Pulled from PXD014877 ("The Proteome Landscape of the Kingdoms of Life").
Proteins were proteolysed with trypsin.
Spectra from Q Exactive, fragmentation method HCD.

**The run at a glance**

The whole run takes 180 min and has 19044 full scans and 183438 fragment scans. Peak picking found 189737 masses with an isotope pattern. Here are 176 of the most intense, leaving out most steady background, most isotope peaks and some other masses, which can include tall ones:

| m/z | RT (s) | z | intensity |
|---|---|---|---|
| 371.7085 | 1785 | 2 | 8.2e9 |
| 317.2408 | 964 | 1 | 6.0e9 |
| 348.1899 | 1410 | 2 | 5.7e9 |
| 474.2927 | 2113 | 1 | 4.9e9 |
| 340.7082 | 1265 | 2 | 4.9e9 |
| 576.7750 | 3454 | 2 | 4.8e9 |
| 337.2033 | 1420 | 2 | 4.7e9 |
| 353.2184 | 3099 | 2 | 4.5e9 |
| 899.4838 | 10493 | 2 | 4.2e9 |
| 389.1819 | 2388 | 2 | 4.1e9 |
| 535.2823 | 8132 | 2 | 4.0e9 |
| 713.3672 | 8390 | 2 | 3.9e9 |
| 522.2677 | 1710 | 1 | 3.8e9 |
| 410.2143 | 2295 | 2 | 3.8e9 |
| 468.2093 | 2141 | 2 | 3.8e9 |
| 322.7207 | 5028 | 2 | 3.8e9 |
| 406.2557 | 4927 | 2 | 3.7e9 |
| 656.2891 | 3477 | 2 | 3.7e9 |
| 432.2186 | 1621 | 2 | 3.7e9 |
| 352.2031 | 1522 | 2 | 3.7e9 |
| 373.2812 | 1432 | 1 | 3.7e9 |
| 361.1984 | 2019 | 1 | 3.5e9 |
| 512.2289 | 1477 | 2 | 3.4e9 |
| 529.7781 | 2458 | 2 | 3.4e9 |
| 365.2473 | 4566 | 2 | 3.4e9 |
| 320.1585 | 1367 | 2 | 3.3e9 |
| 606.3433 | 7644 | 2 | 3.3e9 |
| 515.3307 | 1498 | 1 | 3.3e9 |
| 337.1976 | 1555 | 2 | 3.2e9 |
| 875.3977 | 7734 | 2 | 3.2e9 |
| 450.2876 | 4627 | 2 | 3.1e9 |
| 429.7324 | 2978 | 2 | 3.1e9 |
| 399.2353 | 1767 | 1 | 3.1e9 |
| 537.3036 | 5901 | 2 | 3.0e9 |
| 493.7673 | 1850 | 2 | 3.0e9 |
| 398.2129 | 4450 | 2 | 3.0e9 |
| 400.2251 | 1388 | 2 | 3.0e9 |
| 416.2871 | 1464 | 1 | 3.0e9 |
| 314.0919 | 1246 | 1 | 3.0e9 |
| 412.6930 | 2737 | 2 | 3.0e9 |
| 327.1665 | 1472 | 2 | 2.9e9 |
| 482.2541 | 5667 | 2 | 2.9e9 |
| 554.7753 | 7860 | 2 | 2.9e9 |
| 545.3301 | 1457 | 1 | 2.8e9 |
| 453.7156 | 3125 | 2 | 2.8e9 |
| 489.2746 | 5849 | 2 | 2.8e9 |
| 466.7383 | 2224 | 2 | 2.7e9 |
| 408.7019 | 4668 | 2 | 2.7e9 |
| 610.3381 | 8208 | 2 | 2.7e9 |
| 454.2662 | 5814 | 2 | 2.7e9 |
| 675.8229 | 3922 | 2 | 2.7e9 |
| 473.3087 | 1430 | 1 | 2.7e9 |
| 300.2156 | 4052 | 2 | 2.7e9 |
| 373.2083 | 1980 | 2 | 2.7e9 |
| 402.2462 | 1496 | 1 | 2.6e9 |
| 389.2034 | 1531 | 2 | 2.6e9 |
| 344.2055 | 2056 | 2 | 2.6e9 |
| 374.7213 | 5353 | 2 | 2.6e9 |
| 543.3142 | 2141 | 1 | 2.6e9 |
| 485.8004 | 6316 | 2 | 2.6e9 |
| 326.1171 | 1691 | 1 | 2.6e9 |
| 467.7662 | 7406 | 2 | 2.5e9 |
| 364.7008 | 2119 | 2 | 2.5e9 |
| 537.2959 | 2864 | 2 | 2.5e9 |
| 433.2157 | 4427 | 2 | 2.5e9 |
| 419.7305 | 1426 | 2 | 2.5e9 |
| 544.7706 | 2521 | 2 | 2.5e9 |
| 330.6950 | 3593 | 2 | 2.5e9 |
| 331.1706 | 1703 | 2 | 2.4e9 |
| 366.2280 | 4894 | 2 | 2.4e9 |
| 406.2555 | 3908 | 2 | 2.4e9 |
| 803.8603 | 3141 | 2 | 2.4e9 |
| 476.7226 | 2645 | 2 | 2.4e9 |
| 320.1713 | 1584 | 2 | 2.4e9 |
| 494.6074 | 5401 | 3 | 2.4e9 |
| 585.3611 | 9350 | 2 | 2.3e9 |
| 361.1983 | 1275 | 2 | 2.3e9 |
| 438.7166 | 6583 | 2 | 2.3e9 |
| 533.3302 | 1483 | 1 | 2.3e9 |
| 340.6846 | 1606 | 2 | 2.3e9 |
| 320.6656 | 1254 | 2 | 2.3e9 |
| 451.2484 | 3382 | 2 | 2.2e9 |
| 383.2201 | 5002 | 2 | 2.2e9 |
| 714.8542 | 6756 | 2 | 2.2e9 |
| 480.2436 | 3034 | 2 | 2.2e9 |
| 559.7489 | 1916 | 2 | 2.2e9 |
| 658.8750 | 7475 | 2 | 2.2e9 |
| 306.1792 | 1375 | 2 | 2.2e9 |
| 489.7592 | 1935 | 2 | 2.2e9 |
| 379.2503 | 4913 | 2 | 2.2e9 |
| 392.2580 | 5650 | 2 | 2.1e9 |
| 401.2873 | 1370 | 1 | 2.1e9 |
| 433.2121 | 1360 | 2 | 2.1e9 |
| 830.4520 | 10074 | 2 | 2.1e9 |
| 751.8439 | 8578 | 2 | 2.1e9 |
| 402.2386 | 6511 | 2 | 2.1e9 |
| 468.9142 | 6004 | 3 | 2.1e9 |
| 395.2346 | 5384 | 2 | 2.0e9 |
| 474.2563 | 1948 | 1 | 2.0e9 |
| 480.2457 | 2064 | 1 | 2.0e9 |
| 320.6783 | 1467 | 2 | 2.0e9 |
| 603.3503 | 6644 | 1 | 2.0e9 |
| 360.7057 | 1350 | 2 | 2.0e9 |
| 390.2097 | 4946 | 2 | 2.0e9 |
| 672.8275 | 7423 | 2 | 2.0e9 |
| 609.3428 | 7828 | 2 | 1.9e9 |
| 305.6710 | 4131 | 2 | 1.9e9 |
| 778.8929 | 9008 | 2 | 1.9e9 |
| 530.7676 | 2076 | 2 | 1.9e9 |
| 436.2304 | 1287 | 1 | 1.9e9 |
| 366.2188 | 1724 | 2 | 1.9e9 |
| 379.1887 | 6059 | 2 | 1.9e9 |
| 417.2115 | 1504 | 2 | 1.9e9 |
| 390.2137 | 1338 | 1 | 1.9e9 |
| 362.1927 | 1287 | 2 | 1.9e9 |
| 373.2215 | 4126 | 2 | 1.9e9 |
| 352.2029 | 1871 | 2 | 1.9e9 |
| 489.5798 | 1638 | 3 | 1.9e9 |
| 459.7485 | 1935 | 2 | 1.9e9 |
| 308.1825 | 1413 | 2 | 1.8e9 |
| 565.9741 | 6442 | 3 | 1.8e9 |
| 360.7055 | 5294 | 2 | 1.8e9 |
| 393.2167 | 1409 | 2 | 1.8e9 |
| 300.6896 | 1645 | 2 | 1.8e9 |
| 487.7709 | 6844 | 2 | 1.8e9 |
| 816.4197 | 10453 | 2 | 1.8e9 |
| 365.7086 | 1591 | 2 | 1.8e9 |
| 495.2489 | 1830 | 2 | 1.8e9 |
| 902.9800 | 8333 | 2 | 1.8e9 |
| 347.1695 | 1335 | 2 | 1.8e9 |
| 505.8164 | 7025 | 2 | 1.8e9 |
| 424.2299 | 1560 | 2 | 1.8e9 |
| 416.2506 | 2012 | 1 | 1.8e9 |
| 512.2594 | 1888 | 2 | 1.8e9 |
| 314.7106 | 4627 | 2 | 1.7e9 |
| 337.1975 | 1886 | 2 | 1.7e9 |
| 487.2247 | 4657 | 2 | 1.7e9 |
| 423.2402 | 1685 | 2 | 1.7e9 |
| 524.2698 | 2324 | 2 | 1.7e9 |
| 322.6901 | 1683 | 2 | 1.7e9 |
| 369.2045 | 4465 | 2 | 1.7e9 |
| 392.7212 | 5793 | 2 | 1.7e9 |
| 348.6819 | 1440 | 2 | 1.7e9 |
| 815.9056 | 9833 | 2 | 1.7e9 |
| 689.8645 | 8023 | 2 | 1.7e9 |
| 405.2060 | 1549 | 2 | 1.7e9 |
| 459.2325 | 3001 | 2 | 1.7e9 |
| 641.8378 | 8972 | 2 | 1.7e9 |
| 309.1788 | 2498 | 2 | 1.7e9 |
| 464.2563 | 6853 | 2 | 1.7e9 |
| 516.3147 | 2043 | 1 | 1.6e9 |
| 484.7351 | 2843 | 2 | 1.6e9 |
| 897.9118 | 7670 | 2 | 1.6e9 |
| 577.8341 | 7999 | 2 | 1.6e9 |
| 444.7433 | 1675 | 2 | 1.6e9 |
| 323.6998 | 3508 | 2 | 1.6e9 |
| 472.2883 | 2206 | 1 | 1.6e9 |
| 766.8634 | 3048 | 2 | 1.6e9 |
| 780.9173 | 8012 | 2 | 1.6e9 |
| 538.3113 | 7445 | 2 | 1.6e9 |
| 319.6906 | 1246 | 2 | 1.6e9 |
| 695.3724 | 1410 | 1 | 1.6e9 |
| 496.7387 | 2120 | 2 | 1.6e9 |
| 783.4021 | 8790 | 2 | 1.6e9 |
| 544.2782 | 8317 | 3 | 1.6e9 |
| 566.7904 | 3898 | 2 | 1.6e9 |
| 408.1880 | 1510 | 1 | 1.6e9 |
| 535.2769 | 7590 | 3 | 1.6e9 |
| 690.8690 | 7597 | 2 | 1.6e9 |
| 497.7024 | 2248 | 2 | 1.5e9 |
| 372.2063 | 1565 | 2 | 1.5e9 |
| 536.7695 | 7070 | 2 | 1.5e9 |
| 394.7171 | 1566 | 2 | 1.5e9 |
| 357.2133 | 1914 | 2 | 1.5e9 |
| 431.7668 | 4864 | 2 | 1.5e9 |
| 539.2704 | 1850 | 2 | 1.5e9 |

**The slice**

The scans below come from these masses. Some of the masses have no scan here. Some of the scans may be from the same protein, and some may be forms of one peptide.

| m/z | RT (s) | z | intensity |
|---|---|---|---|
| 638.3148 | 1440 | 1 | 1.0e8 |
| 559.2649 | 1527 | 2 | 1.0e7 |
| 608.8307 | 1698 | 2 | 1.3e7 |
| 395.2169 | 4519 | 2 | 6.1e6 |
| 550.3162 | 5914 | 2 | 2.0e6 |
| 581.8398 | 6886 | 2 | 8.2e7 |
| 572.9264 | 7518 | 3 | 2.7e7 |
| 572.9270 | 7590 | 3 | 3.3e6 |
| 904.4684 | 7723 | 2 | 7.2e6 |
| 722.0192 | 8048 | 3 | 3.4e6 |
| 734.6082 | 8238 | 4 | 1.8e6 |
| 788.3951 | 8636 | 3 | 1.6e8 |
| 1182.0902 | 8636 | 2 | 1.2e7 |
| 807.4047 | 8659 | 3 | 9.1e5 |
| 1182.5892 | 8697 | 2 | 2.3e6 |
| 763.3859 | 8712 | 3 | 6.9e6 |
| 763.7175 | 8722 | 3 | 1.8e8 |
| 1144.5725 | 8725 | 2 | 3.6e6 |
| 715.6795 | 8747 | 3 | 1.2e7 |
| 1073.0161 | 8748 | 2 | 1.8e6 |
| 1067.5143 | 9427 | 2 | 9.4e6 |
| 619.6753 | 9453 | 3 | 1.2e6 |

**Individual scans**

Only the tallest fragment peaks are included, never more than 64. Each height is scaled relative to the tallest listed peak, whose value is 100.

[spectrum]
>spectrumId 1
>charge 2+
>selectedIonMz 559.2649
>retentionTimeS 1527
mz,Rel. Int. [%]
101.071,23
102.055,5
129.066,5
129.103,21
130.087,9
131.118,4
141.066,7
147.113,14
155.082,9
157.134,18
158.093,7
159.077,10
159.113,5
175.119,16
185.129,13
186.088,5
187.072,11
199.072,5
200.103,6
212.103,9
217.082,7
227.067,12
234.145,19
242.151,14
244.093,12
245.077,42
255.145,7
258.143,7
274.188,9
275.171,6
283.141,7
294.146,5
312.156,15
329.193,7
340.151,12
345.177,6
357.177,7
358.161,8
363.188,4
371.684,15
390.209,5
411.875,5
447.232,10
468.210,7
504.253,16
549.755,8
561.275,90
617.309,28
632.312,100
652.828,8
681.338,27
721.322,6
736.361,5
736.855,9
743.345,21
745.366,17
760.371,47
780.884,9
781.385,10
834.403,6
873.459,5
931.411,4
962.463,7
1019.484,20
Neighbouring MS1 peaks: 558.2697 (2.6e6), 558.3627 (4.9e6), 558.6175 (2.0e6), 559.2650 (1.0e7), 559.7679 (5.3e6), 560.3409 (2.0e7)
Ranked matches:
1. EDIQAGGGGSAR (0.99)
Protein: Heterogeneous nuclear ribonucleoprotein A0 (HNRNPA0, F1NCI5)
Peaks accounted for: Imm-Q at 101.071, a1+ at 102.055, internal AG at 129.066, internal SA-H2O at 141.066, y1-NH3+ at 158.093, internal SA at 159.077, y1+ at 175.119, internal AGG at 186.088, internal QA at 200.103, a2+ at 217.082, b2-H2O+ at 227.067, internal IQ at 242.151, b2+ at 245.077, b3-H2O+ at 340.151, internal DIQ at 357.177, b3+ at 358.161, y9-H2O++ at 371.684, y4+ at 390.209, y5+ at 447.232, b4-H2O+ at 468.210, y6+ at 504.253, y7+ at 561.275, y8+ at 632.312, y9-NH3+ at 743.345, y9+ at 760.371, y10+ at 873.459

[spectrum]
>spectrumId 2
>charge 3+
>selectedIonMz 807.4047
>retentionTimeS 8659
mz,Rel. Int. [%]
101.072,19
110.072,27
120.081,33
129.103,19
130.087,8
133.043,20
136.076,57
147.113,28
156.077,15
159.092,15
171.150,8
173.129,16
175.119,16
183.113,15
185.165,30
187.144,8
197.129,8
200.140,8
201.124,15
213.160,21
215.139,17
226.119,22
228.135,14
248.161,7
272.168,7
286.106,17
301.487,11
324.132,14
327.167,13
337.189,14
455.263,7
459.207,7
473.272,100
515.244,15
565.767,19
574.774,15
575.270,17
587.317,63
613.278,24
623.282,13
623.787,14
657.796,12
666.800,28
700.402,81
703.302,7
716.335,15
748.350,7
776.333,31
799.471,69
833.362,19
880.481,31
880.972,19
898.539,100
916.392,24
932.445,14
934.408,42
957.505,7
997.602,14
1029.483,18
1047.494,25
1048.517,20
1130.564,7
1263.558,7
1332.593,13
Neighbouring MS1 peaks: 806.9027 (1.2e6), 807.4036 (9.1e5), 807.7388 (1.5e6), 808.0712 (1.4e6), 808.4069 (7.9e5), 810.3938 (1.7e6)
Ranked matches:
1. EH[Carbamidomethyl]FAAYGTLTDC[Carbamidomethyl]VVVLNPQTK (0.60)
2. E[Carbamidomethyl]HFAAYGTLTDC[Carbamidomethyl]VVVLNPQTK (0.10)
The site of the modification is ambiguous.
Protein: Heterogeneous nuclear ribonucleoprotein A0 (HNRNPA0, F1NCI5), if the peptide is right
Fragments explained for the first candidate: Imm-Q at 101.072, Imm-H at 110.072, Imm-F at 120.081, y1-H2O+ at 129.103, y1-NH3+ at 130.087, Imm-C(cam) at 133.043, Imm-Y at 136.076, y1+ at 147.113, internal VL-CO at 185.165, internal TL-CO at 187.144, internal TL-H2O at 197.129, internal VL at 213.160, internal TL at 215.139, internal PQ at 226.119, y4-H2O++ at 228.135, y2+ at 248.161, b2+ at 324.132, internal PQT at 327.167, y4-H2O+ at 455.263, y4+ at 473.272, b9-H2O++ at 515.244, b10-H2O++ at 565.767, b10++ at 574.774, y5+ at 587.317, b5+ at 613.278, b11-H2O++ at 623.282, b11-H2O++ 13C at 623.787, y6+ at 700.402, b12-H2O++ at 703.302, b6+ at 776.333, y7+ at 799.471, b7+ at 833.362, y8+ at 898.539, b8-H2O+ at 916.392, b8+ at 934.408, y9+ at 997.602, b9-H2O+ at 1029.483, b9+ at 1047.494, b11+ at 1263.558

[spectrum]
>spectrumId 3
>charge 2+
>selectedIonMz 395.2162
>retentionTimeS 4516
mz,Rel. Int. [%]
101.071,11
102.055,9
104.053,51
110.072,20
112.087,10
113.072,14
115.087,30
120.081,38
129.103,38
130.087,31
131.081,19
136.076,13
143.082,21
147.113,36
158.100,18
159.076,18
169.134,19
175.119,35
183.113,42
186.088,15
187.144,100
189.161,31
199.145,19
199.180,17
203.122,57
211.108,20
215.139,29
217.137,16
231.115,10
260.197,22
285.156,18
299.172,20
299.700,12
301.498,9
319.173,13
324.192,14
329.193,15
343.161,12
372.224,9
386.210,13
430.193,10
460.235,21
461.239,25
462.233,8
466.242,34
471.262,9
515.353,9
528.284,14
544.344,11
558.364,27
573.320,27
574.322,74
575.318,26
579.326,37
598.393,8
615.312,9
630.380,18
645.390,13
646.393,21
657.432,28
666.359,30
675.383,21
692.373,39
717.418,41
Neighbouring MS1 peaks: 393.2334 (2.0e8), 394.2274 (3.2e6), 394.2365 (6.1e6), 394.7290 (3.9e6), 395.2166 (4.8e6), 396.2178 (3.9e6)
Ranked matches:
1. [Gln->pyro-Glu]-QVLFGSR (0.55)
Protein: Serine/threonine-protein kinase 11-interacting protein (CFC21_058399, A0A9R1GNL1, Triticum aestivum), if the peptide is right
Peaks accounted for: Imm-Q at 101.071, Imm-R-NH3 at 112.087, Imm-F at 120.081, y1+ at 175.119, a2+ at 183.113, b2+ at 211.108, y3+ at 319.173, b3+ at 324.192, parent-H2O++ at 386.210, y4+ at 466.242, b4+ at 471.262, b5+ at 528.284, y5+ at 579.326, b6+ at 615.312

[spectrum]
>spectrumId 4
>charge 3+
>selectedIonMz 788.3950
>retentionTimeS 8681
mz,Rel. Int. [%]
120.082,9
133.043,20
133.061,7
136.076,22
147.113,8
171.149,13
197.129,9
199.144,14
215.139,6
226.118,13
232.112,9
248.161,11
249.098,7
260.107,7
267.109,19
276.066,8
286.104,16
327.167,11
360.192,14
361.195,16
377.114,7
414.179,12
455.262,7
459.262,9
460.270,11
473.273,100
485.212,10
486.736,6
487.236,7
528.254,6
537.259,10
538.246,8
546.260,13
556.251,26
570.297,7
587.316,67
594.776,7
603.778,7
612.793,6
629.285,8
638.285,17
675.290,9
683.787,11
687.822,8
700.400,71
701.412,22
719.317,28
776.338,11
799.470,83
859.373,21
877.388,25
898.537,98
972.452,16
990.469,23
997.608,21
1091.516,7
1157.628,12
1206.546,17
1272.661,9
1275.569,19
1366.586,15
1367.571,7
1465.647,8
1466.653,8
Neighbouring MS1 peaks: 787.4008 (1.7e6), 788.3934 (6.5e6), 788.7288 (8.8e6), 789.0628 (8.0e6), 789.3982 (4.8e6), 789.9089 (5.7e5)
Ranked matches:
1. EHFAAYGTLTDC[Carbamidomethyl]VVVLNPQTK (0.99)
Protein: Heterogeneous nuclear ribonucleoprotein A0 (HNRNPA0, F1NCI5)
Peaks accounted for: Imm-F at 120.082, Imm-C(cam) at 133.043, Imm-Y at 136.076, y1+ at 147.113, internal VV-CO at 171.149, internal TL-H2O at 197.129, internal VV at 199.144, internal TL at 215.139, internal PQ at 226.118, internal C[Carbamidomethyl]V-CO at 232.112, y2+ at 248.161, b2-H2O+ at 249.098, internal C[Carbamidomethyl]V at 260.107, b2+ at 267.109, internal DC[Carbamidomethyl] at 276.066, internal PQT at 327.167, internal TDC[Carbamidomethyl] at 377.114, b3+ at 414.179, y4-H2O+ at 455.262, y4+ at 473.273, b4+ at 485.212, b9-H2O++ at 486.736, b9-H2O++ 13C at 487.236, a5+ at 528.254, b10-H2O++ at 537.259, b5-H2O+ at 538.246, b10++ at 546.260, b5+ at 556.251, y5+ at 587.316, b11-H2O++ at 594.776, b11++ at 603.778, b12++ at 683.787, y6+ at 700.400, b6+ at 719.317, b7+ at 776.338, y7+ at 799.470, b8-H2O+ at 859.373, b8+ at 877.388, y8+ at 898.537, b9-H2O+ at 972.452, b9+ at 990.469, y9+ at 997.608, b10+ at 1091.516, y10+ at 1157.628, b11+ at 1206.546, y11+ at 1272.661, b12+ at 1366.586, b13+ at 1465.647, b13+ 13C at 1466.653

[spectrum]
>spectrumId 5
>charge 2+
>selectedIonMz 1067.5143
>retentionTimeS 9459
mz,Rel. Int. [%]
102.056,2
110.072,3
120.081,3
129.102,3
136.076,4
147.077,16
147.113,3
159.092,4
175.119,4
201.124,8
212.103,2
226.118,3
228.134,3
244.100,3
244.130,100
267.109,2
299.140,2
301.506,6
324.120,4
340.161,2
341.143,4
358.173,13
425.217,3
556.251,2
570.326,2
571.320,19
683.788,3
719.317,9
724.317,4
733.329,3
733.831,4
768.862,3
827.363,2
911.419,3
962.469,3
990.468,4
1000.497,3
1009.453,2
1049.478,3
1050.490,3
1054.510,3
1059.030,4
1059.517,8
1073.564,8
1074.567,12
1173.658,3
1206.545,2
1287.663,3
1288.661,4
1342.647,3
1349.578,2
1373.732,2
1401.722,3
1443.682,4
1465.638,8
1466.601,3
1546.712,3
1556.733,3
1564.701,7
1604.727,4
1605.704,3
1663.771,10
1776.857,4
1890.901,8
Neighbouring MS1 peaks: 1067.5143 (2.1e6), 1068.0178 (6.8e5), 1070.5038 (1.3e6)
Compared with scan 4, this peptide measures about 229.15 Da lighter. Shared peaks include that scan's b2+, b5+, b6+, b9+, b11+, b12++ and b13+. Shifted by that mass: scan 4's y4+ to 244.130 (y2+ here), y5+ to 358.173 (y3+ here), y7+ to 570.326 (y5+ here).
Ranked matches:
1. EHFAAYGTLTDC[Carbamidomethyl]VVVLNPQ (0.99)
Protein: Heterogeneous nuclear ribonucleoprotein A0 (HNRNPA0, F1NCI5)
Peaks accounted for: a1+ at 102.056, Imm-H at 110.072, Imm-F at 120.081, Imm-Y at 136.076, y1+ at 147.077, internal NP at 212.103, y2-H2O+ at 226.118, internal LN at 228.134, y2+ at 244.130, b2+ at 267.109, y3-H2O+ at 340.161, y3-NH3+ at 341.143, y3+ at 358.173, b5+ at 556.251, y5+ at 570.326, b12++ at 683.788, b6+ at 719.317, b13-H2O++ at 724.317, b13++ at 733.329, b13++ 13C at 733.831, a9+ at 962.469, b9+ at 990.468, b11+ at 1206.545, b13+ at 1465.638, b14-H2O+ at 1546.712, b14+ at 1564.701, b15+ at 1663.771, b16+ at 1776.857, b17+ at 1890.901

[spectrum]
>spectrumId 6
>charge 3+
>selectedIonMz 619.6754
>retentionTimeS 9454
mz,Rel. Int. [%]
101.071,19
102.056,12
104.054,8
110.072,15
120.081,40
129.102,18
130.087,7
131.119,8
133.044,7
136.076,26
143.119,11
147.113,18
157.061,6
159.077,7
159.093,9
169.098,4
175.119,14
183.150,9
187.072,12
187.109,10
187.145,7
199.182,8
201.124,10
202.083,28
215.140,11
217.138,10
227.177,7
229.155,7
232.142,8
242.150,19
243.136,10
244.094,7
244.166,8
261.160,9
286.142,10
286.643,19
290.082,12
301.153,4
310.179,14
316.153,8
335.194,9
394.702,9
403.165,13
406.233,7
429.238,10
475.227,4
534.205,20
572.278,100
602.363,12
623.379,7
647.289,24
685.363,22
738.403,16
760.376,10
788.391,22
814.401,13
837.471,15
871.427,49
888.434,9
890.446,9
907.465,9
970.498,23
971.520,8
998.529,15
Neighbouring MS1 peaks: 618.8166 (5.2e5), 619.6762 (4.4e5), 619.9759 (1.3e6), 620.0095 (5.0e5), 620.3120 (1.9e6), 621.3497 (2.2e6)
Ranked matches:
1. SNVIQHDLLVDSLIYK (0.99)
Protein: TBC1 domain family member 19 (TBC1D19, A0A8V0YEM4)
Peaks accounted for: Imm-Q at 101.071, Imm-H at 110.072, y1-H2O+ at 129.102, y1-NH3+ at 130.087, Imm-Y at 136.076, y1+ at 147.113, b2+ at 202.083, b3+ at 301.153, y2+ at 310.179, y3-NH3+ at 406.233, y5+ at 623.379, y6+ at 738.403, y7+ at 837.471, b8-NH3+ at 890.446, b8+ at 907.465
Probable second peptide in the scan: MLC[Carbamidomethyl]EILQVGELPNEGR (3+), giving y1+ at 175.119, y2+ at 232.142, y4+ at 475.227, b4+ at 534.205, y5+ at 572.278, b5+ at 647.289, y6+ at 685.363, b6+ at 760.376, y8+ at 871.427, b7+ at 888.434, y9+ at 970.498

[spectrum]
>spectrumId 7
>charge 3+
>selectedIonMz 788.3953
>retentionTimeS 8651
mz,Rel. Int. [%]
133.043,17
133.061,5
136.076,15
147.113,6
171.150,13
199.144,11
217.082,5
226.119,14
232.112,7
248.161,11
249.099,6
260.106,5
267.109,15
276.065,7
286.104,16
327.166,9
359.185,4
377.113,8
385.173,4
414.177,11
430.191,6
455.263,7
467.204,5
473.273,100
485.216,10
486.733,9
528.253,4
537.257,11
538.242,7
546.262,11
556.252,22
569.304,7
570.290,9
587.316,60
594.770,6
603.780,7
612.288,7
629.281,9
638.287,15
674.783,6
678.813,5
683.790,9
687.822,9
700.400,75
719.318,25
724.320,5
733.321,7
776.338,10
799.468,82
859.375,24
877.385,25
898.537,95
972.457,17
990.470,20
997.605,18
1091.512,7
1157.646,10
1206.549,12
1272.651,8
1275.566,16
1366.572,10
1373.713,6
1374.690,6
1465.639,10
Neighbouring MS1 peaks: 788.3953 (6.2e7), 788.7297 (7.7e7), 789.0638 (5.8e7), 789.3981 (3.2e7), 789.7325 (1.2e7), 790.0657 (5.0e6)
The same precursor as scan 4. Recurring here: scan 4's y2+, y4+, y5+, y6+, y7+, y8+, y9+ and y10+.
Ranked matches:
1. EHFAAYGTLTDC[Carbamidomethyl]VVVLNPQTK (0.99)
Protein: Heterogeneous nuclear ribonucleoprotein A0 (HNRNPA0, F1NCI5)
Peaks accounted for: Imm-C(cam) at 133.043, Imm-Y at 136.076, y1+ at 147.113, internal VV-CO at 171.150, internal VV at 199.144, internal TD at 217.082, internal PQ at 226.119, internal C[Carbamidomethyl]V-CO at 232.112, y2+ at 248.161, b2-H2O+ at 249.099, internal C[Carbamidomethyl]V at 260.106, b2+ at 267.109, internal DC[Carbamidomethyl] at 276.065, internal PQT at 327.166, internal TDC[Carbamidomethyl] at 377.113, b3+ at 414.177, b8-H2O++ at 430.191, y4-H2O+ at 455.263, b4-H2O+ at 467.204, y4+ at 473.273, b4+ at 485.216, b9-H2O++ at 486.733, b10-H2O++ at 537.257, b5-H2O+ at 538.242, b10++ at 546.262, b5+ at 556.252, y5-H2O+ at 569.304, y5-NH3+ at 570.290, y5+ at 587.316, b11-H2O++ at 594.770, b11++ at 603.780, b12-H2O++ at 674.783, b12++ at 683.790, y6+ at 700.400, b6+ at 719.318, b13-H2O++ at 724.320, b13++ at 733.321, b7+ at 776.338, y7+ at 799.468, b8-H2O+ at 859.375, b8+ at 877.385, y8+ at 898.537, b9-H2O+ at 972.457, b9+ at 990.470, y9+ at 997.605, b10+ at 1091.512, y10+ at 1157.646, b11+ at 1206.549, b12+ at 1366.572, y12+ at 1373.713, b13+ at 1465.639

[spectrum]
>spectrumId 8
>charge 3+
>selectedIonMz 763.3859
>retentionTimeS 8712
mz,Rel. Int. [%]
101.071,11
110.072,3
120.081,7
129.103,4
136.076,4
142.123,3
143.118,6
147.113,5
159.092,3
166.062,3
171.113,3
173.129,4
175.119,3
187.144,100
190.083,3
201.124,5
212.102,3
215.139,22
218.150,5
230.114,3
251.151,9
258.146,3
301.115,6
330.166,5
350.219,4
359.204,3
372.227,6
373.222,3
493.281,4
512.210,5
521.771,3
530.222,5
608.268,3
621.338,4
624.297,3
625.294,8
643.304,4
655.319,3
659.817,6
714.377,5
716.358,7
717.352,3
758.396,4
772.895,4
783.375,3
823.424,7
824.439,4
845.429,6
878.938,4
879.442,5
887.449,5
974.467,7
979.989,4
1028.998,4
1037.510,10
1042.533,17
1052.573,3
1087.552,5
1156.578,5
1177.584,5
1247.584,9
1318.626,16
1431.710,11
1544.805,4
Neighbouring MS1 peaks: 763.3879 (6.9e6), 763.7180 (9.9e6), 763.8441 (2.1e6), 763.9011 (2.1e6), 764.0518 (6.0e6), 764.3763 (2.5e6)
Ranked matches:
1. TIDGQQTIIAC[Carbamidomethyl]IESHQFQAK (0.99)
Protein: F-actin-capping protein subunit alpha-2 (CAPZA2, P28497)
Peaks accounted for: Imm-Q at 101.071, Imm-H at 110.072, Imm-F at 120.081, y1-H2O+ at 129.103, y1+ at 147.113, a2+ at 187.144, y2-NH3+ at 201.124, internal QT-H2O at 212.102, b2+ at 215.139, y2+ at 218.150, internal QT at 230.114, internal DGQ at 301.115, b3+ at 330.166, y4+ at 493.281, y5+ at 621.338, y10++ at 624.297, b6-H2O+ at 625.294, b6+ at 643.304, y11++ at 659.817, y12++ at 716.358, y6+ at 758.396, y13++ at 772.895, y14++ at 823.424, y7+ at 845.429, y15-NH3++ at 878.938, y15-NH3++ 13C at 879.442, y15++ at 887.449, y8+ at 974.467, y17++ at 979.989, y18-NH3++ at 1028.998, y18++ at 1037.510, y9+ at 1087.552, y10+ at 1247.584, y11+ at 1318.626, y12+ at 1431.710, y13+ at 1544.805

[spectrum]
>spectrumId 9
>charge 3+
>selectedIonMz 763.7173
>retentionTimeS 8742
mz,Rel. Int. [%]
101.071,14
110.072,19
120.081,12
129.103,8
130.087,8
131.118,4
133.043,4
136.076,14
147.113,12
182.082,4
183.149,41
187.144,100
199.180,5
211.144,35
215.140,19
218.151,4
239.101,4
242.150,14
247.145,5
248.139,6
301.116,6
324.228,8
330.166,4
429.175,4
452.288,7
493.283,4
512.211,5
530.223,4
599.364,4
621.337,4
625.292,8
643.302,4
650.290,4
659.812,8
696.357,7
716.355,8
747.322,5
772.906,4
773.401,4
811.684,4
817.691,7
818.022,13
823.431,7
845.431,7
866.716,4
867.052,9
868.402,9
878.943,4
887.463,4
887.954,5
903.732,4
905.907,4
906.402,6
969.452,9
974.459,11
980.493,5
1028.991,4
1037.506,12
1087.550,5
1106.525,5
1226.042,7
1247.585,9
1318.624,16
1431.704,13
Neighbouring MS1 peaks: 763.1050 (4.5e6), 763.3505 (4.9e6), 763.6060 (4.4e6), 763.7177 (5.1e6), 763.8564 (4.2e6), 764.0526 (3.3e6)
Ranked matches:
1. TIDGQQTIIAC[Carbamidomethyl]IESHQFQAK at M+1 (0.99)
Protein: F-actin-capping protein subunit alpha-2 (CAPZA2, P28497)
Peaks accounted for: Imm-Q at 101.071, Imm-H at 110.072, Imm-F at 120.081, y1-H2O+ at 129.103, y1-NH3+ at 130.087, Imm-C(cam) at 133.043, y1+ at 147.113, a2+ at 187.144, b2+ at 215.140, y2+ at 218.151, y4++ at 247.145, internal DGQ at 301.116, b3+ at 330.166, internal DGQQ at 429.175, y4+ at 493.283, y5+ at 621.337, b6-H2O+ at 625.292, b6+ at 643.302, y11++ at 659.812, y12++ at 716.355, y13++ at 772.906, y13++ 13C at 773.401, y14++ at 823.431, y7+ at 845.431, y15-NH3++ at 878.943, y15++ at 887.463, y8+ at 974.459, y18-NH3++ at 1028.991, y18++ at 1037.506, y9+ at 1087.550, y10+ at 1247.585, y11+ at 1318.624, y12+ at 1431.704

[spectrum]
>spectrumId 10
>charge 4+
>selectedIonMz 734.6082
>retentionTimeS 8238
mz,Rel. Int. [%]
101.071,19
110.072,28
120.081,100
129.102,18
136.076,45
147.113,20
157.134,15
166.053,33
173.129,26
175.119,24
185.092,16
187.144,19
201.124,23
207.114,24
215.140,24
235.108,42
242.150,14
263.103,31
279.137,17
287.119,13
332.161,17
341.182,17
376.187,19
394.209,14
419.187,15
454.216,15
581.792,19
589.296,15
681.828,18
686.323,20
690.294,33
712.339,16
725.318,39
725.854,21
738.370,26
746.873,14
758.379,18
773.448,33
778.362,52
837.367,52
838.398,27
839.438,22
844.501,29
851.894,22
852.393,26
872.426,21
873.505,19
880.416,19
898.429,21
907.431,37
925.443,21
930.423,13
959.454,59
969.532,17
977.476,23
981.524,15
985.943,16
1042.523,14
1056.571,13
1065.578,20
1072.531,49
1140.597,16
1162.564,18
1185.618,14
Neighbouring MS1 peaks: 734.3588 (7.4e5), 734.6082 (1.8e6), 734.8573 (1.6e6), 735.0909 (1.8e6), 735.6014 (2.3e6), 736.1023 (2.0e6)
Ranked matches:
1. LQNAVYSELNVFPSPC[Carbamidomethyl]HPAAPPEHMK at M+2 (0.85)
Protein: TBC1 domain family member 19 (TBC1D19, A0A8V0YEM4)
Peaks accounted for: Imm-Q at 101.071, Imm-H at 110.072, Imm-F at 120.081, y1-H2O+ at 129.102, Imm-Y at 136.076, y1+ at 147.113, b2+ at 242.150, internal FPS at 332.161, y12++ at 686.323, y6+ at 738.370, b7-H2O+ at 758.379, y14++ at 778.362, y15++ at 851.894, y15++ 13C at 852.393, y9+ at 977.476

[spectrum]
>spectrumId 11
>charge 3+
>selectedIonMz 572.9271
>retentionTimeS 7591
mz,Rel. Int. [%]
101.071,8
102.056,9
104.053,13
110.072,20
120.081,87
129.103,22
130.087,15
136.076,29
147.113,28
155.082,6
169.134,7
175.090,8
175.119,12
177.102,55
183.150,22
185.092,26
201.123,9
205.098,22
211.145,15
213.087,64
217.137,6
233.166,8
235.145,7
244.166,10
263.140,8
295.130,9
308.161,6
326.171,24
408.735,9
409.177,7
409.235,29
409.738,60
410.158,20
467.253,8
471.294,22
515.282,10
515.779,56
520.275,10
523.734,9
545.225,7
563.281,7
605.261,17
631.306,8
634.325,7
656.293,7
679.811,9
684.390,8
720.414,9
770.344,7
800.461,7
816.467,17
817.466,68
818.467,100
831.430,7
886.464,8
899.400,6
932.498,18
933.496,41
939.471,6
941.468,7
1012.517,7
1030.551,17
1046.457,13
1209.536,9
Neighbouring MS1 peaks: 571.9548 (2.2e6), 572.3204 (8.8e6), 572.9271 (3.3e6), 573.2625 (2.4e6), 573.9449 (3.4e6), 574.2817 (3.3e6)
Ranked matches:
1. GFGFVYFQ[Deamidated]NHDAADK (0.90)
Protein: Heterogeneous nuclear ribonucleoprotein A0 (HNRNPA0, F1NCI5)
Peaks accounted for: Imm-H at 110.072, Imm-F at 120.081, y1-H2O+ at 129.103, y1-NH3+ at 130.087, Imm-Y at 136.076, y1+ at 147.113, a2+ at 177.102, b2+ at 205.098, y9++ at 523.734, y10++ at 605.261, y6+ at 656.293, y7+ at 770.344, y8+ at 899.400, y9+ at 1046.457, y10+ at 1209.536

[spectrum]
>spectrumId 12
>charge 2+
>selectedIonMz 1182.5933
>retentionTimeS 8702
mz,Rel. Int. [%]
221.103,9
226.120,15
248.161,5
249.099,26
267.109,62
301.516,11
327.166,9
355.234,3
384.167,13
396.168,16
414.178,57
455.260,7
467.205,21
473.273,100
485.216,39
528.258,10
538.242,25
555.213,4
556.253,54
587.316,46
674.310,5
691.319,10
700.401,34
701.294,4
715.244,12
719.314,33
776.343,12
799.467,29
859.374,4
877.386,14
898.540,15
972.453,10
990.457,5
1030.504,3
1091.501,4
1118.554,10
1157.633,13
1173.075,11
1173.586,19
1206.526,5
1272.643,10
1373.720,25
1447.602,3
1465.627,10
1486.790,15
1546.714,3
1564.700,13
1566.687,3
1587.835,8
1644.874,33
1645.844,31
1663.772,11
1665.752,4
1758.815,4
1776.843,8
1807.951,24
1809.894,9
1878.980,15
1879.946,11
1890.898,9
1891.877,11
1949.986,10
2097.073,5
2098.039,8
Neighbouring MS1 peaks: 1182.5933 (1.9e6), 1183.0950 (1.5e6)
Ranked matches:
1. EHFAAYGTLTDC[Carbamidomethyl]VVVLNPQTK at M+1 (0.99)
Protein: Heterogeneous nuclear ribonucleoprotein A0 (HNRNPA0, F1NCI5)
Peaks accounted for: internal PQ at 226.120, y2+ at 248.161, b2-H2O+ at 249.099, b2+ at 267.109, internal PQT at 327.166, b3-H2O+ at 396.168, b3+ at 414.178, y4-H2O+ at 455.260, b4-H2O+ at 467.205, y4+ at 473.273, b4+ at 485.216, a5+ at 528.258, b5-H2O+ at 538.242, b5+ at 556.253, y5+ at 587.316, a6+ at 691.319, y6+ at 700.401, b6-H2O+ at 701.294, b6+ at 719.314, b7+ at 776.343, y7+ at 799.467, b8-H2O+ at 859.374, b8+ at 877.386, y8+ at 898.540, b9-H2O+ at 972.453, b9+ at 990.457, b10+ at 1091.501, y10+ at 1157.633, parent-H2O++ at 1173.075, parent-NH3++ at 1173.586, b11+ at 1206.526, y11+ at 1272.643, y12+ at 1373.720, b13-H2O+ at 1447.602, b13+ at 1465.627, y13+ at 1486.790, b14-H2O+ at 1546.714, b14+ at 1564.700, y14+ at 1587.835, y15+ at 1644.874, b15+ at 1663.772, b16+ at 1776.843, y16+ at 1807.951, y17+ at 1878.980, b17+ at 1890.898, y18+ at 1949.986, y19+ at 2097.073, b19-H2O+ at 2098.039

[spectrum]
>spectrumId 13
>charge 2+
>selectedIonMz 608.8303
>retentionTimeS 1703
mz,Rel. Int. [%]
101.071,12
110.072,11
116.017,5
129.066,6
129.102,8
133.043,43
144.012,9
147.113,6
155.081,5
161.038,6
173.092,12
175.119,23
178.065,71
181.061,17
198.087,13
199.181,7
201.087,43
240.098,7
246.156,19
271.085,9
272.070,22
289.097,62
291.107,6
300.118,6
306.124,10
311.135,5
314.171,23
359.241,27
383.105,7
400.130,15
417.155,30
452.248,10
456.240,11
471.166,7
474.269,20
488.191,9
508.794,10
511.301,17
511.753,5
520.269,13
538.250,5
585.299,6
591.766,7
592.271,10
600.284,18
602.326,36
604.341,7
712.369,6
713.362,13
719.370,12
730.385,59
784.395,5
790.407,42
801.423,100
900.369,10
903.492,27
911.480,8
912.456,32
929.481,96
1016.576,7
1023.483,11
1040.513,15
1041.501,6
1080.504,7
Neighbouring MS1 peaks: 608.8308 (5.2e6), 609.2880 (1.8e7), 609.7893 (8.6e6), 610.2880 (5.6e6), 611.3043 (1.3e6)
Ranked matches:
1. AEIIADK[Carbamidomethyl]QSGK (0.70)
Protein: Heterogeneous nuclear ribonucleoprotein A0 (HNRNPA0, F1NCI5), if the peptide is right
Peaks accounted for: Imm-Q at 101.071, y1-H2O+ at 129.102, y1+ at 147.113, a2+ at 173.092, b2+ at 201.087, b3+ at 314.171, y8++ at 452.248, y9++ at 508.794, y5+ at 604.341, y6+ at 719.370, y7+ at 790.407, y8+ at 903.492, y9+ at 1016.576

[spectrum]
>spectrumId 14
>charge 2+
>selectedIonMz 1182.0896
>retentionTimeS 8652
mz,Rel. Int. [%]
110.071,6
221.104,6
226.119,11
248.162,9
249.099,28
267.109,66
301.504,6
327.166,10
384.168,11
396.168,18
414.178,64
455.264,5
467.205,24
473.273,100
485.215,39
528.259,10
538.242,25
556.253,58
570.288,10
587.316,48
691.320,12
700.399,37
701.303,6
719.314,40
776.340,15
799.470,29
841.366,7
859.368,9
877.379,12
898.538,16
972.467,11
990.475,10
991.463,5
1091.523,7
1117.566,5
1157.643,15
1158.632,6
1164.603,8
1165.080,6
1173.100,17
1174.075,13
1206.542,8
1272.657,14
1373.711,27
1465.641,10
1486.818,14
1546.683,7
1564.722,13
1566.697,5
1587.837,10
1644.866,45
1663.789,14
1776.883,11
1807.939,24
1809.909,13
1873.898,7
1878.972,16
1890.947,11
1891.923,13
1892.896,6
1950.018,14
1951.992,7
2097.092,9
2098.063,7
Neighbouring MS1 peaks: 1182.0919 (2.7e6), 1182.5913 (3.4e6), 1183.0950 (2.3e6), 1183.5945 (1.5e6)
The same neutral mass as scan 7, at another charge and at about the same time. The peaks in common include scan 7's y2+, y4+, y5+, y6+, y7+, y8+, y10+ and y12+.
Ranked matches:
1. EHFAAYGTLTDC[Carbamidomethyl]VVVLNPQTK (0.99)
Protein: Heterogeneous nuclear ribonucleoprotein A0 (HNRNPA0, F1NCI5)
Peaks accounted for: Imm-H at 110.071, internal PQ at 226.119, y2+ at 248.162, b2-H2O+ at 249.099, b2+ at 267.109, internal PQT at 327.166, b3-H2O+ at 396.168, b3+ at 414.178, y4-H2O+ at 455.264, b4-H2O+ at 467.205, y4+ at 473.273, b4+ at 485.215, a5+ at 528.259, b5-H2O+ at 538.242, b5+ at 556.253, y5-NH3+ at 570.288, y5+ at 587.316, a6+ at 691.320, y6+ at 700.399, b6-H2O+ at 701.303, b6+ at 719.314, b7+ at 776.340, y7+ at 799.470, b8-H2O+ at 859.368, b8+ at 877.379, y8+ at 898.538, b9-H2O+ at 972.467, b9+ at 990.475, b10+ at 1091.523, y20++ at 1117.566, y10+ at 1157.643, parent-H2O++ at 1173.100, b11+ at 1206.542, y11+ at 1272.657, y12+ at 1373.711, b13+ at 1465.641, y13+ at 1486.818, b14-H2O+ at 1546.683, b14+ at 1564.722, y14+ at 1587.837, y15+ at 1644.866, b15+ at 1663.789, b16+ at 1776.883, y16+ at 1807.939, b17-NH3+ at 1873.898, y17+ at 1878.972, y18+ at 1950.018, y19+ at 2097.092

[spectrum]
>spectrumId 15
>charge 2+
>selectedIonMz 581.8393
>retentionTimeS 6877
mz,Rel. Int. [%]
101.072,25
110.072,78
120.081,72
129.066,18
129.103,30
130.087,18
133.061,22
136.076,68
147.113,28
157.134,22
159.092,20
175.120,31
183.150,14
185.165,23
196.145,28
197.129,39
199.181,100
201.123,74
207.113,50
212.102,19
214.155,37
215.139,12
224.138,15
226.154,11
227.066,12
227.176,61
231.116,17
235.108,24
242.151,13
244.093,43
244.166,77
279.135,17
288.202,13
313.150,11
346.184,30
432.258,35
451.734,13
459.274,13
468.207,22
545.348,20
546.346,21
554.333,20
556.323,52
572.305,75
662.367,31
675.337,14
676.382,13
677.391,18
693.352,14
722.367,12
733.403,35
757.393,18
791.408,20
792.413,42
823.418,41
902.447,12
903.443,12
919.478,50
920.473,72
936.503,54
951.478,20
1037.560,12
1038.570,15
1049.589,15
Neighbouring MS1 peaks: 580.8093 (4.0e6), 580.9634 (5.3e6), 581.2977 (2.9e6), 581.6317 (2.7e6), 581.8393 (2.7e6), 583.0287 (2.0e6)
Ranked matches: no reliable match

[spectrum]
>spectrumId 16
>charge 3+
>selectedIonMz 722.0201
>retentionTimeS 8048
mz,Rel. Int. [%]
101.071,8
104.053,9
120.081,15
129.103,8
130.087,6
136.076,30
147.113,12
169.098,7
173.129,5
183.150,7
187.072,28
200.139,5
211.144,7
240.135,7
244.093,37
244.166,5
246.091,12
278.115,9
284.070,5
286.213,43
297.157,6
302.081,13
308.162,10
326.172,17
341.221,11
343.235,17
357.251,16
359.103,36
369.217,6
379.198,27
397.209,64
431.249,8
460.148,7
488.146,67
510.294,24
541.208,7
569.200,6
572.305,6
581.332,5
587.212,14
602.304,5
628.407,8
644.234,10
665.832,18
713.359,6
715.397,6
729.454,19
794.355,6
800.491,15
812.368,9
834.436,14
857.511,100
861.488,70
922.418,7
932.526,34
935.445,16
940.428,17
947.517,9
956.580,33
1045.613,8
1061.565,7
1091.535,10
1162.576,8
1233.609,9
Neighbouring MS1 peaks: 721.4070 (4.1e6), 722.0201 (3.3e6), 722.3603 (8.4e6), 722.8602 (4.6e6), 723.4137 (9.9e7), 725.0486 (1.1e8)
Ranked matches:
1. [Carbamidomethyl]-EGAAHAFAQYNLDQFTPVK (0.30)
2. EGAAH[Carbamidomethyl]AFAQYNLDQFTPVK (0.05)
The site of the modification is ambiguous.
Protein: F-actin-capping protein subunit alpha-2 (CAPZA2, P28497), if the peptide is right
Fragments explained for the first candidate: Imm-Q at 101.071, Imm-F at 120.081, y1-H2O+ at 129.103, y1-NH3+ at 130.087, Imm-Y at 136.076, y1+ at 147.113, b1+ at 187.072, b2+ at 244.093, y3+ at 343.235, b8-H2O+ at 794.355, b8+ at 812.368, y7+ at 834.436, b9-H2O+ at 922.418, b9+ at 940.428, y8+ at 947.517, y9+ at 1061.565

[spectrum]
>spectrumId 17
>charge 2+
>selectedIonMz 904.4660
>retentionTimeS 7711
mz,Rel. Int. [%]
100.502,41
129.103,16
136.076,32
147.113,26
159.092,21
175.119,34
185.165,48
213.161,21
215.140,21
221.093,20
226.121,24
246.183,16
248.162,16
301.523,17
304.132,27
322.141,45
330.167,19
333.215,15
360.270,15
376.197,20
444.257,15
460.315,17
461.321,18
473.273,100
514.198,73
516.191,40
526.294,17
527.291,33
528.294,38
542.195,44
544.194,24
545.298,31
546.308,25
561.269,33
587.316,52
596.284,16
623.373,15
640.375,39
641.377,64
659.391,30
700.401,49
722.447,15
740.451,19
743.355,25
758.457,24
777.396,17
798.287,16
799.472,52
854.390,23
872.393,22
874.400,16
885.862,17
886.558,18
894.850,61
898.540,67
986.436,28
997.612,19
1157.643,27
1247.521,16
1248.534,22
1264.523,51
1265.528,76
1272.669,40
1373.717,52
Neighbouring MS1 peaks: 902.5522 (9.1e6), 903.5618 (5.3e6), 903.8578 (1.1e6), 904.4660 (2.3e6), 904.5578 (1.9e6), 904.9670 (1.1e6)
Relative to scan 4, this peptide measures about 555.25 Da lighter. Shared peaks include that scan's y4+, y5+, y6+, y7+, y8+, y9+, y10+ and y11+. Moved by the same mass: scan 4's b7+ to 221.093 (b2+ here), b8+ to 322.141 (b3+ here).
Ranked matches:
1. YGTLTDC[Carbamidomethyl]VVVLNPQTK (0.99)
Protein: Heterogeneous nuclear ribonucleoprotein A0 (HNRNPA0, F1NCI5)
Peaks accounted for: y1-H2O+ at 129.103, Imm-Y at 136.076, y1+ at 147.113, b2+ at 221.093, y2+ at 248.162, b3-H2O+ at 304.132, b3+ at 322.141, internal LTD at 330.167, y4+ at 473.273, y5+ at 587.316, y6+ at 700.401, y7+ at 799.472, y8+ at 898.540, y9+ at 997.612, y10+ at 1157.643, y11+ at 1272.669, y12+ at 1373.717

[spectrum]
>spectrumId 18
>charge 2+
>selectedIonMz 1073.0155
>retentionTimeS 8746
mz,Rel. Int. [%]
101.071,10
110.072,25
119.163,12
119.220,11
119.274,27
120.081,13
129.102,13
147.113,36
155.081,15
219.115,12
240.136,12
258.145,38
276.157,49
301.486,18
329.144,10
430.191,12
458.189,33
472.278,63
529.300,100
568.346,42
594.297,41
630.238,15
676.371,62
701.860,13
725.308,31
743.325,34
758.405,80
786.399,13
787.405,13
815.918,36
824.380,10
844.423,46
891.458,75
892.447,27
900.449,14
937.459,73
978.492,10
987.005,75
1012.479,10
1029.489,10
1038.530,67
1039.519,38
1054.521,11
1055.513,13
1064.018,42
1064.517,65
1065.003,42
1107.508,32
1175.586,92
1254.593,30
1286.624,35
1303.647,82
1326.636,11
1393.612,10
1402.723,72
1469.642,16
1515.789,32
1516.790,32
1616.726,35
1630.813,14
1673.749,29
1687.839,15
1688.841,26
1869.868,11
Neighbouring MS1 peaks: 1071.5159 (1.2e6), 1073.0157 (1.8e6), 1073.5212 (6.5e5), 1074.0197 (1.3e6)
Ranked matches:
1. GDVGEGDLVQHFSQFGPVEK (0.99)
Protein: Heterogeneous nuclear ribonucleoprotein A0 (HNRNPA0, F1NCI5)
Peaks accounted for: Imm-Q at 101.071, Imm-H at 110.072, Imm-F at 120.081, y1-H2O+ at 129.102, y1+ at 147.113, internal GP at 155.081, y2-H2O+ at 258.145, y2+ at 276.157, b4+ at 329.144, a5+ at 430.191, b5+ at 458.189, y4+ at 472.278, y5+ at 529.300, b7+ at 630.238, y6+ at 676.371, y12++ at 701.860, b8-H2O+ at 725.308, b8+ at 743.325, y13++ at 758.405, y7-NH3+ at 787.405, y14++ at 815.918, b9-H2O+ at 824.380, y15++ at 844.423, y8+ at 891.458, y16-NH3++ at 900.449, y17++ at 937.459, y18-NH3++ at 978.492, y18++ at 987.005, y9+ at 1038.530, parent-H2O++ at 1064.018, parent-NH3++ at 1064.517, b11+ at 1107.508, y10+ at 1175.586, b12+ at 1254.593, y11-NH3+ at 1286.624, y11+ at 1303.647, y12+ at 1402.723, b14+ at 1469.642, y13+ at 1515.789, y13+ 13C at 1516.790, b15+ at 1616.726, y14+ at 1630.813, b16+ at 1673.749, y15+ at 1687.839, y15+ 13C at 1688.841, b18+ at 1869.868

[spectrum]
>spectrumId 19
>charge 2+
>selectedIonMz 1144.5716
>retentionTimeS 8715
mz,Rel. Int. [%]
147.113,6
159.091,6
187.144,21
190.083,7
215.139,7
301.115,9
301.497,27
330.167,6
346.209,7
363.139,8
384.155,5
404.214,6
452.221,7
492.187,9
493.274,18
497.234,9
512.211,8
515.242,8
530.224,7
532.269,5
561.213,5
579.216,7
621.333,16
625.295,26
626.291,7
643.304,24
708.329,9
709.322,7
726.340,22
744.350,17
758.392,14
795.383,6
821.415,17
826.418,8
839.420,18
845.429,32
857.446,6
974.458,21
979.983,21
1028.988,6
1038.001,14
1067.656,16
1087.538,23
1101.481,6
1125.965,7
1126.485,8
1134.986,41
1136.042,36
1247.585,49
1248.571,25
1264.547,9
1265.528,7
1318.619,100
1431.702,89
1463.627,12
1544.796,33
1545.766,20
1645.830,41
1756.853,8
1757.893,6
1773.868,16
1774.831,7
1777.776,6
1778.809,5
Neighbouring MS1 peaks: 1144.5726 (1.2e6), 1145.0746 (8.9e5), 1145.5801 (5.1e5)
The same neutral mass as scan 8, in a different charge state and at about the same time. The peaks in common include scan 8's y7+, y8+, y9+, y10+, y11+, y12+, y13+ and y17++.
Ranked matches:
1. TIDGQQTIIAC[Carbamidomethyl]IESHQFQAK (0.99)
Protein: F-actin-capping protein subunit alpha-2 (CAPZA2, P28497)
Peaks accounted for: y1+ at 147.113, a2+ at 187.144, b2+ at 215.139, internal DGQ at 301.115, b3+ at 330.167, y3+ at 346.209, y4+ at 493.274, b5-H2O+ at 497.234, b5+ at 515.242, y5+ at 621.333, b6-H2O+ at 625.295, b6+ at 643.304, b7-H2O+ at 726.340, b7+ at 744.350, y6+ at 758.392, b8-H2O+ at 839.420, y7+ at 845.429, b8+ at 857.446, y8+ at 974.458, y17++ at 979.983, y18-NH3++ at 1028.988, y9+ at 1087.538, parent-NH3++ at 1136.042, y10+ at 1247.585, y11+ at 1318.619, y12+ at 1431.702, y13+ at 1544.796, y14+ at 1645.830, y15-NH3+ at 1756.853, y15+ at 1773.868, b16-NH3+ at 1778.809

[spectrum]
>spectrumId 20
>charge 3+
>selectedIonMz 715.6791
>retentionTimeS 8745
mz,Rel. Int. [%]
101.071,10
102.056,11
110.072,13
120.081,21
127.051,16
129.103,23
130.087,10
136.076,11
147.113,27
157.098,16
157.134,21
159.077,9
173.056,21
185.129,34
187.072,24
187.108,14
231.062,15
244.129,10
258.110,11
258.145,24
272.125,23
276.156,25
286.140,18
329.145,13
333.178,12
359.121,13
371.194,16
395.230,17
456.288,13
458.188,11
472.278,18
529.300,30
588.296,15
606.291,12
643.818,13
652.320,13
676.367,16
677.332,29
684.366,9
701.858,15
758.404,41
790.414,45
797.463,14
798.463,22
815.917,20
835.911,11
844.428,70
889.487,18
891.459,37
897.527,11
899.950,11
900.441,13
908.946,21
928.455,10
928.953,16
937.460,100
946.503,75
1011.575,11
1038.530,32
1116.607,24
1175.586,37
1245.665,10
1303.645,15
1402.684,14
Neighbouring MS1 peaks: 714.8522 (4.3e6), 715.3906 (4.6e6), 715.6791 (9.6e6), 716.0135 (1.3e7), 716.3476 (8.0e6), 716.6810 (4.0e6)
The same neutral mass as scan 18, at another charge and at about the same time. The peaks in common include that scan's y9+, y10+, y11+, y12++, y13++, y14++, y15++ and y17++.
Ranked matches:
1. GDVGEGDLVQHFSQFGPVEK (0.99)
Protein: Heterogeneous nuclear ribonucleoprotein A0 (HNRNPA0, F1NCI5)
Peaks accounted for: Imm-Q at 101.071, Imm-E at 102.056, Imm-H at 110.072, Imm-F at 120.081, y1-H2O+ at 129.103, y1-NH3+ at 130.087, y1+ at 147.113, internal VG at 157.098, internal GE-CO at 159.077, b2+ at 173.056, internal GE at 187.072, a3+ at 244.129, y2-H2O+ at 258.145, b3+ at 272.125, y2+ at 276.156, internal VGE at 286.140, b4+ at 329.145, internal GEGD at 359.121, b5+ at 458.188, y4+ at 472.278, y5+ at 529.300, y10++ at 588.296, y11-NH3++ at 643.818, y11++ at 652.320, y6+ at 676.367, y12++ at 701.858, y13++ at 758.404, y14++ at 815.917, y15-NH3++ at 835.911, y15++ at 844.428, y8+ at 891.459, y16-H2O++ at 899.950, y16-NH3++ at 900.441, y16++ at 908.946, y17-H2O++ at 928.455, y17-NH3++ at 928.953, y17++ at 937.460, y9+ at 1038.530, y10+ at 1175.586, y11+ at 1303.645

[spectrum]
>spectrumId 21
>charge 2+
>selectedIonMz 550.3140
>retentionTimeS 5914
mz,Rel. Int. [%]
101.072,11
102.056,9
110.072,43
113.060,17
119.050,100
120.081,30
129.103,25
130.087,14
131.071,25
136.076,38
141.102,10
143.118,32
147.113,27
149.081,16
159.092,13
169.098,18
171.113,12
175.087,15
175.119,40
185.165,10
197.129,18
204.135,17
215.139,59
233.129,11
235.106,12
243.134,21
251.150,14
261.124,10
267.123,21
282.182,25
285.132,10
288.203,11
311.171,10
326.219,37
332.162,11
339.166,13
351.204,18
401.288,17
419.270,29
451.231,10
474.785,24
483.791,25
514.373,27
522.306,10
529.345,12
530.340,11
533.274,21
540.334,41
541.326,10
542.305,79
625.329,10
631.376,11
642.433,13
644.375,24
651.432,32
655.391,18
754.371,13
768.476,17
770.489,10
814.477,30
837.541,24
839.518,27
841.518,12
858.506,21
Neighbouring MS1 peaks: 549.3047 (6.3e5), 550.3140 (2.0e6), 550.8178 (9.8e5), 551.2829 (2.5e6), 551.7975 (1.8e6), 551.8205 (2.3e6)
Ranked matches:
1. YPALIPAAQR (0.70)
Protein: Ubiquitin carboxyl-terminal hydrolase (USP44, F1P4C5), if the peptide is right
Peaks accounted for: Imm-Q at 101.072, Imm-Y at 136.076, y1+ at 175.119, a2+ at 233.129, b2+ at 261.124, b3+ at 332.162, y5+ at 542.305, y7+ at 768.476, y8+ at 839.518

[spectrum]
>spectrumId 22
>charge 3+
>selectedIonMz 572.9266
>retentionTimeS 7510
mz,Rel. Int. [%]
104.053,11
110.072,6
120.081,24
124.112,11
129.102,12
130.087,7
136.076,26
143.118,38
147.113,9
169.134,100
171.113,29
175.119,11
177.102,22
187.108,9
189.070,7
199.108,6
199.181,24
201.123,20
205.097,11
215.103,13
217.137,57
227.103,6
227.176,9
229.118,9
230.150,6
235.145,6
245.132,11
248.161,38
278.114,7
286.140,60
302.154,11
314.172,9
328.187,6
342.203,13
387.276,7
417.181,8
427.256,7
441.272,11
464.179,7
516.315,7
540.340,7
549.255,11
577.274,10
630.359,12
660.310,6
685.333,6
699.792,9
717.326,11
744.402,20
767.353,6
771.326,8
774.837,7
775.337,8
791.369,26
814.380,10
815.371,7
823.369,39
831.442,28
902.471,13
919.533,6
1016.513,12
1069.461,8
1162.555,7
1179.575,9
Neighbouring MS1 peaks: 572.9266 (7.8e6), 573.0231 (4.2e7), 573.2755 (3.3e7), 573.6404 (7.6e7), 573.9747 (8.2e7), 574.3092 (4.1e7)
Ranked matches: no peptide assigned

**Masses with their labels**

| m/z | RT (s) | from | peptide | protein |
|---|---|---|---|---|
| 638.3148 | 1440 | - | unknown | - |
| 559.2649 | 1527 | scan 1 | EDIQAGGGGSAR | HNRNPA0 |
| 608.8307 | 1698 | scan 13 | AEIIADK[Carbamidomethyl]QSGK (uncertain) | HNRNPA0, if the peptide is right |
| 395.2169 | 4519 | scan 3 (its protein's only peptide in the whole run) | [Gln->pyro-Glu]-QVLFGSR (uncertain) | Serine/threonine-protein kinase 11-interacting protein (A0A9R1GNL1), if the peptide is right (rests on one peptide) |
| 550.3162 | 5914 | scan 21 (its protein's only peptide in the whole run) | YPALIPAAQR (uncertain) | USP44, if the peptide is right (rests on one peptide) |
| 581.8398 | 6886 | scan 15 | unknown | - |
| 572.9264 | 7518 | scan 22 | unknown | - |
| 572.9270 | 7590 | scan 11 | GFGFVYFQ[Deamidated]NHDAADK | HNRNPA0 |
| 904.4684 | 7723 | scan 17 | YGTLTDC[Carbamidomethyl]VVVLNPQTK | HNRNPA0 |
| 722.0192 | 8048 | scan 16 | [Carbamidomethyl]-EGAAHAFAQYNLDQFTPVK (only a guess) | CAPZA2, if the peptide is right |
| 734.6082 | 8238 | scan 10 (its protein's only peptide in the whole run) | LQNAVYSELNVFPSPC[Carbamidomethyl]HPAAPPEHMK at M+2 | TBC1D19 (rests on one peptide) |
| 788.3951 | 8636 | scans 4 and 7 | EHFAAYGTLTDC[Carbamidomethyl]VVVLNPQTK | HNRNPA0 |
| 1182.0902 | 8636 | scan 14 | EHFAAYGTLTDC[Carbamidomethyl]VVVLNPQTK | HNRNPA0 |
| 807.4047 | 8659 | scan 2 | EH[Carbamidomethyl]FAAYGTLTDC[Carbamidomethyl]VVVLNPQTK (uncertain) | HNRNPA0, if the peptide is right |
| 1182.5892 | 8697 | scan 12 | EHFAAYGTLTDC[Carbamidomethyl]VVVLNPQTK at M+1 | HNRNPA0 |
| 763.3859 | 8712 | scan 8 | TIDGQQTIIAC[Carbamidomethyl]IESHQFQAK | CAPZA2 |
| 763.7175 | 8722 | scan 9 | TIDGQQTIIAC[Carbamidomethyl]IESHQFQAK at M+1 | CAPZA2 |
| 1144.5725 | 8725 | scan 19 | TIDGQQTIIAC[Carbamidomethyl]IESHQFQAK | CAPZA2 |
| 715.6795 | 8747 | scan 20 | GDVGEGDLVQHFSQFGPVEK | HNRNPA0 |
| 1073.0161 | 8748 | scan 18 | GDVGEGDLVQHFSQFGPVEK | HNRNPA0 |
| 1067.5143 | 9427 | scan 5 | EHFAAYGTLTDC[Carbamidomethyl]VVVLNPQ | HNRNPA0 |
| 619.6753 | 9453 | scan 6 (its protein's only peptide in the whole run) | SNVIQHDLLVDSLIYK | TBC1D19 (rests on one peptide) |

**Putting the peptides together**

- Scans 1, 4, 5, 7, 11, 12, 14, 17, 18 and 20: 6 peptides of Heterogeneous nuclear ribonucleoprotein A0 (HNRNPA0, F1NCI5). These scans cover residues 25-45, 107-126, 140-154 and 177-188 of its 307 residues. Scans 2 and 13 may belong here too.
- Scans 6 and 10: 2 peptides of TBC1 domain family member 19 (TBC1D19, A0A8V0YEM4). These scans cover residues 63-88 and 282-297 of its 541 residues.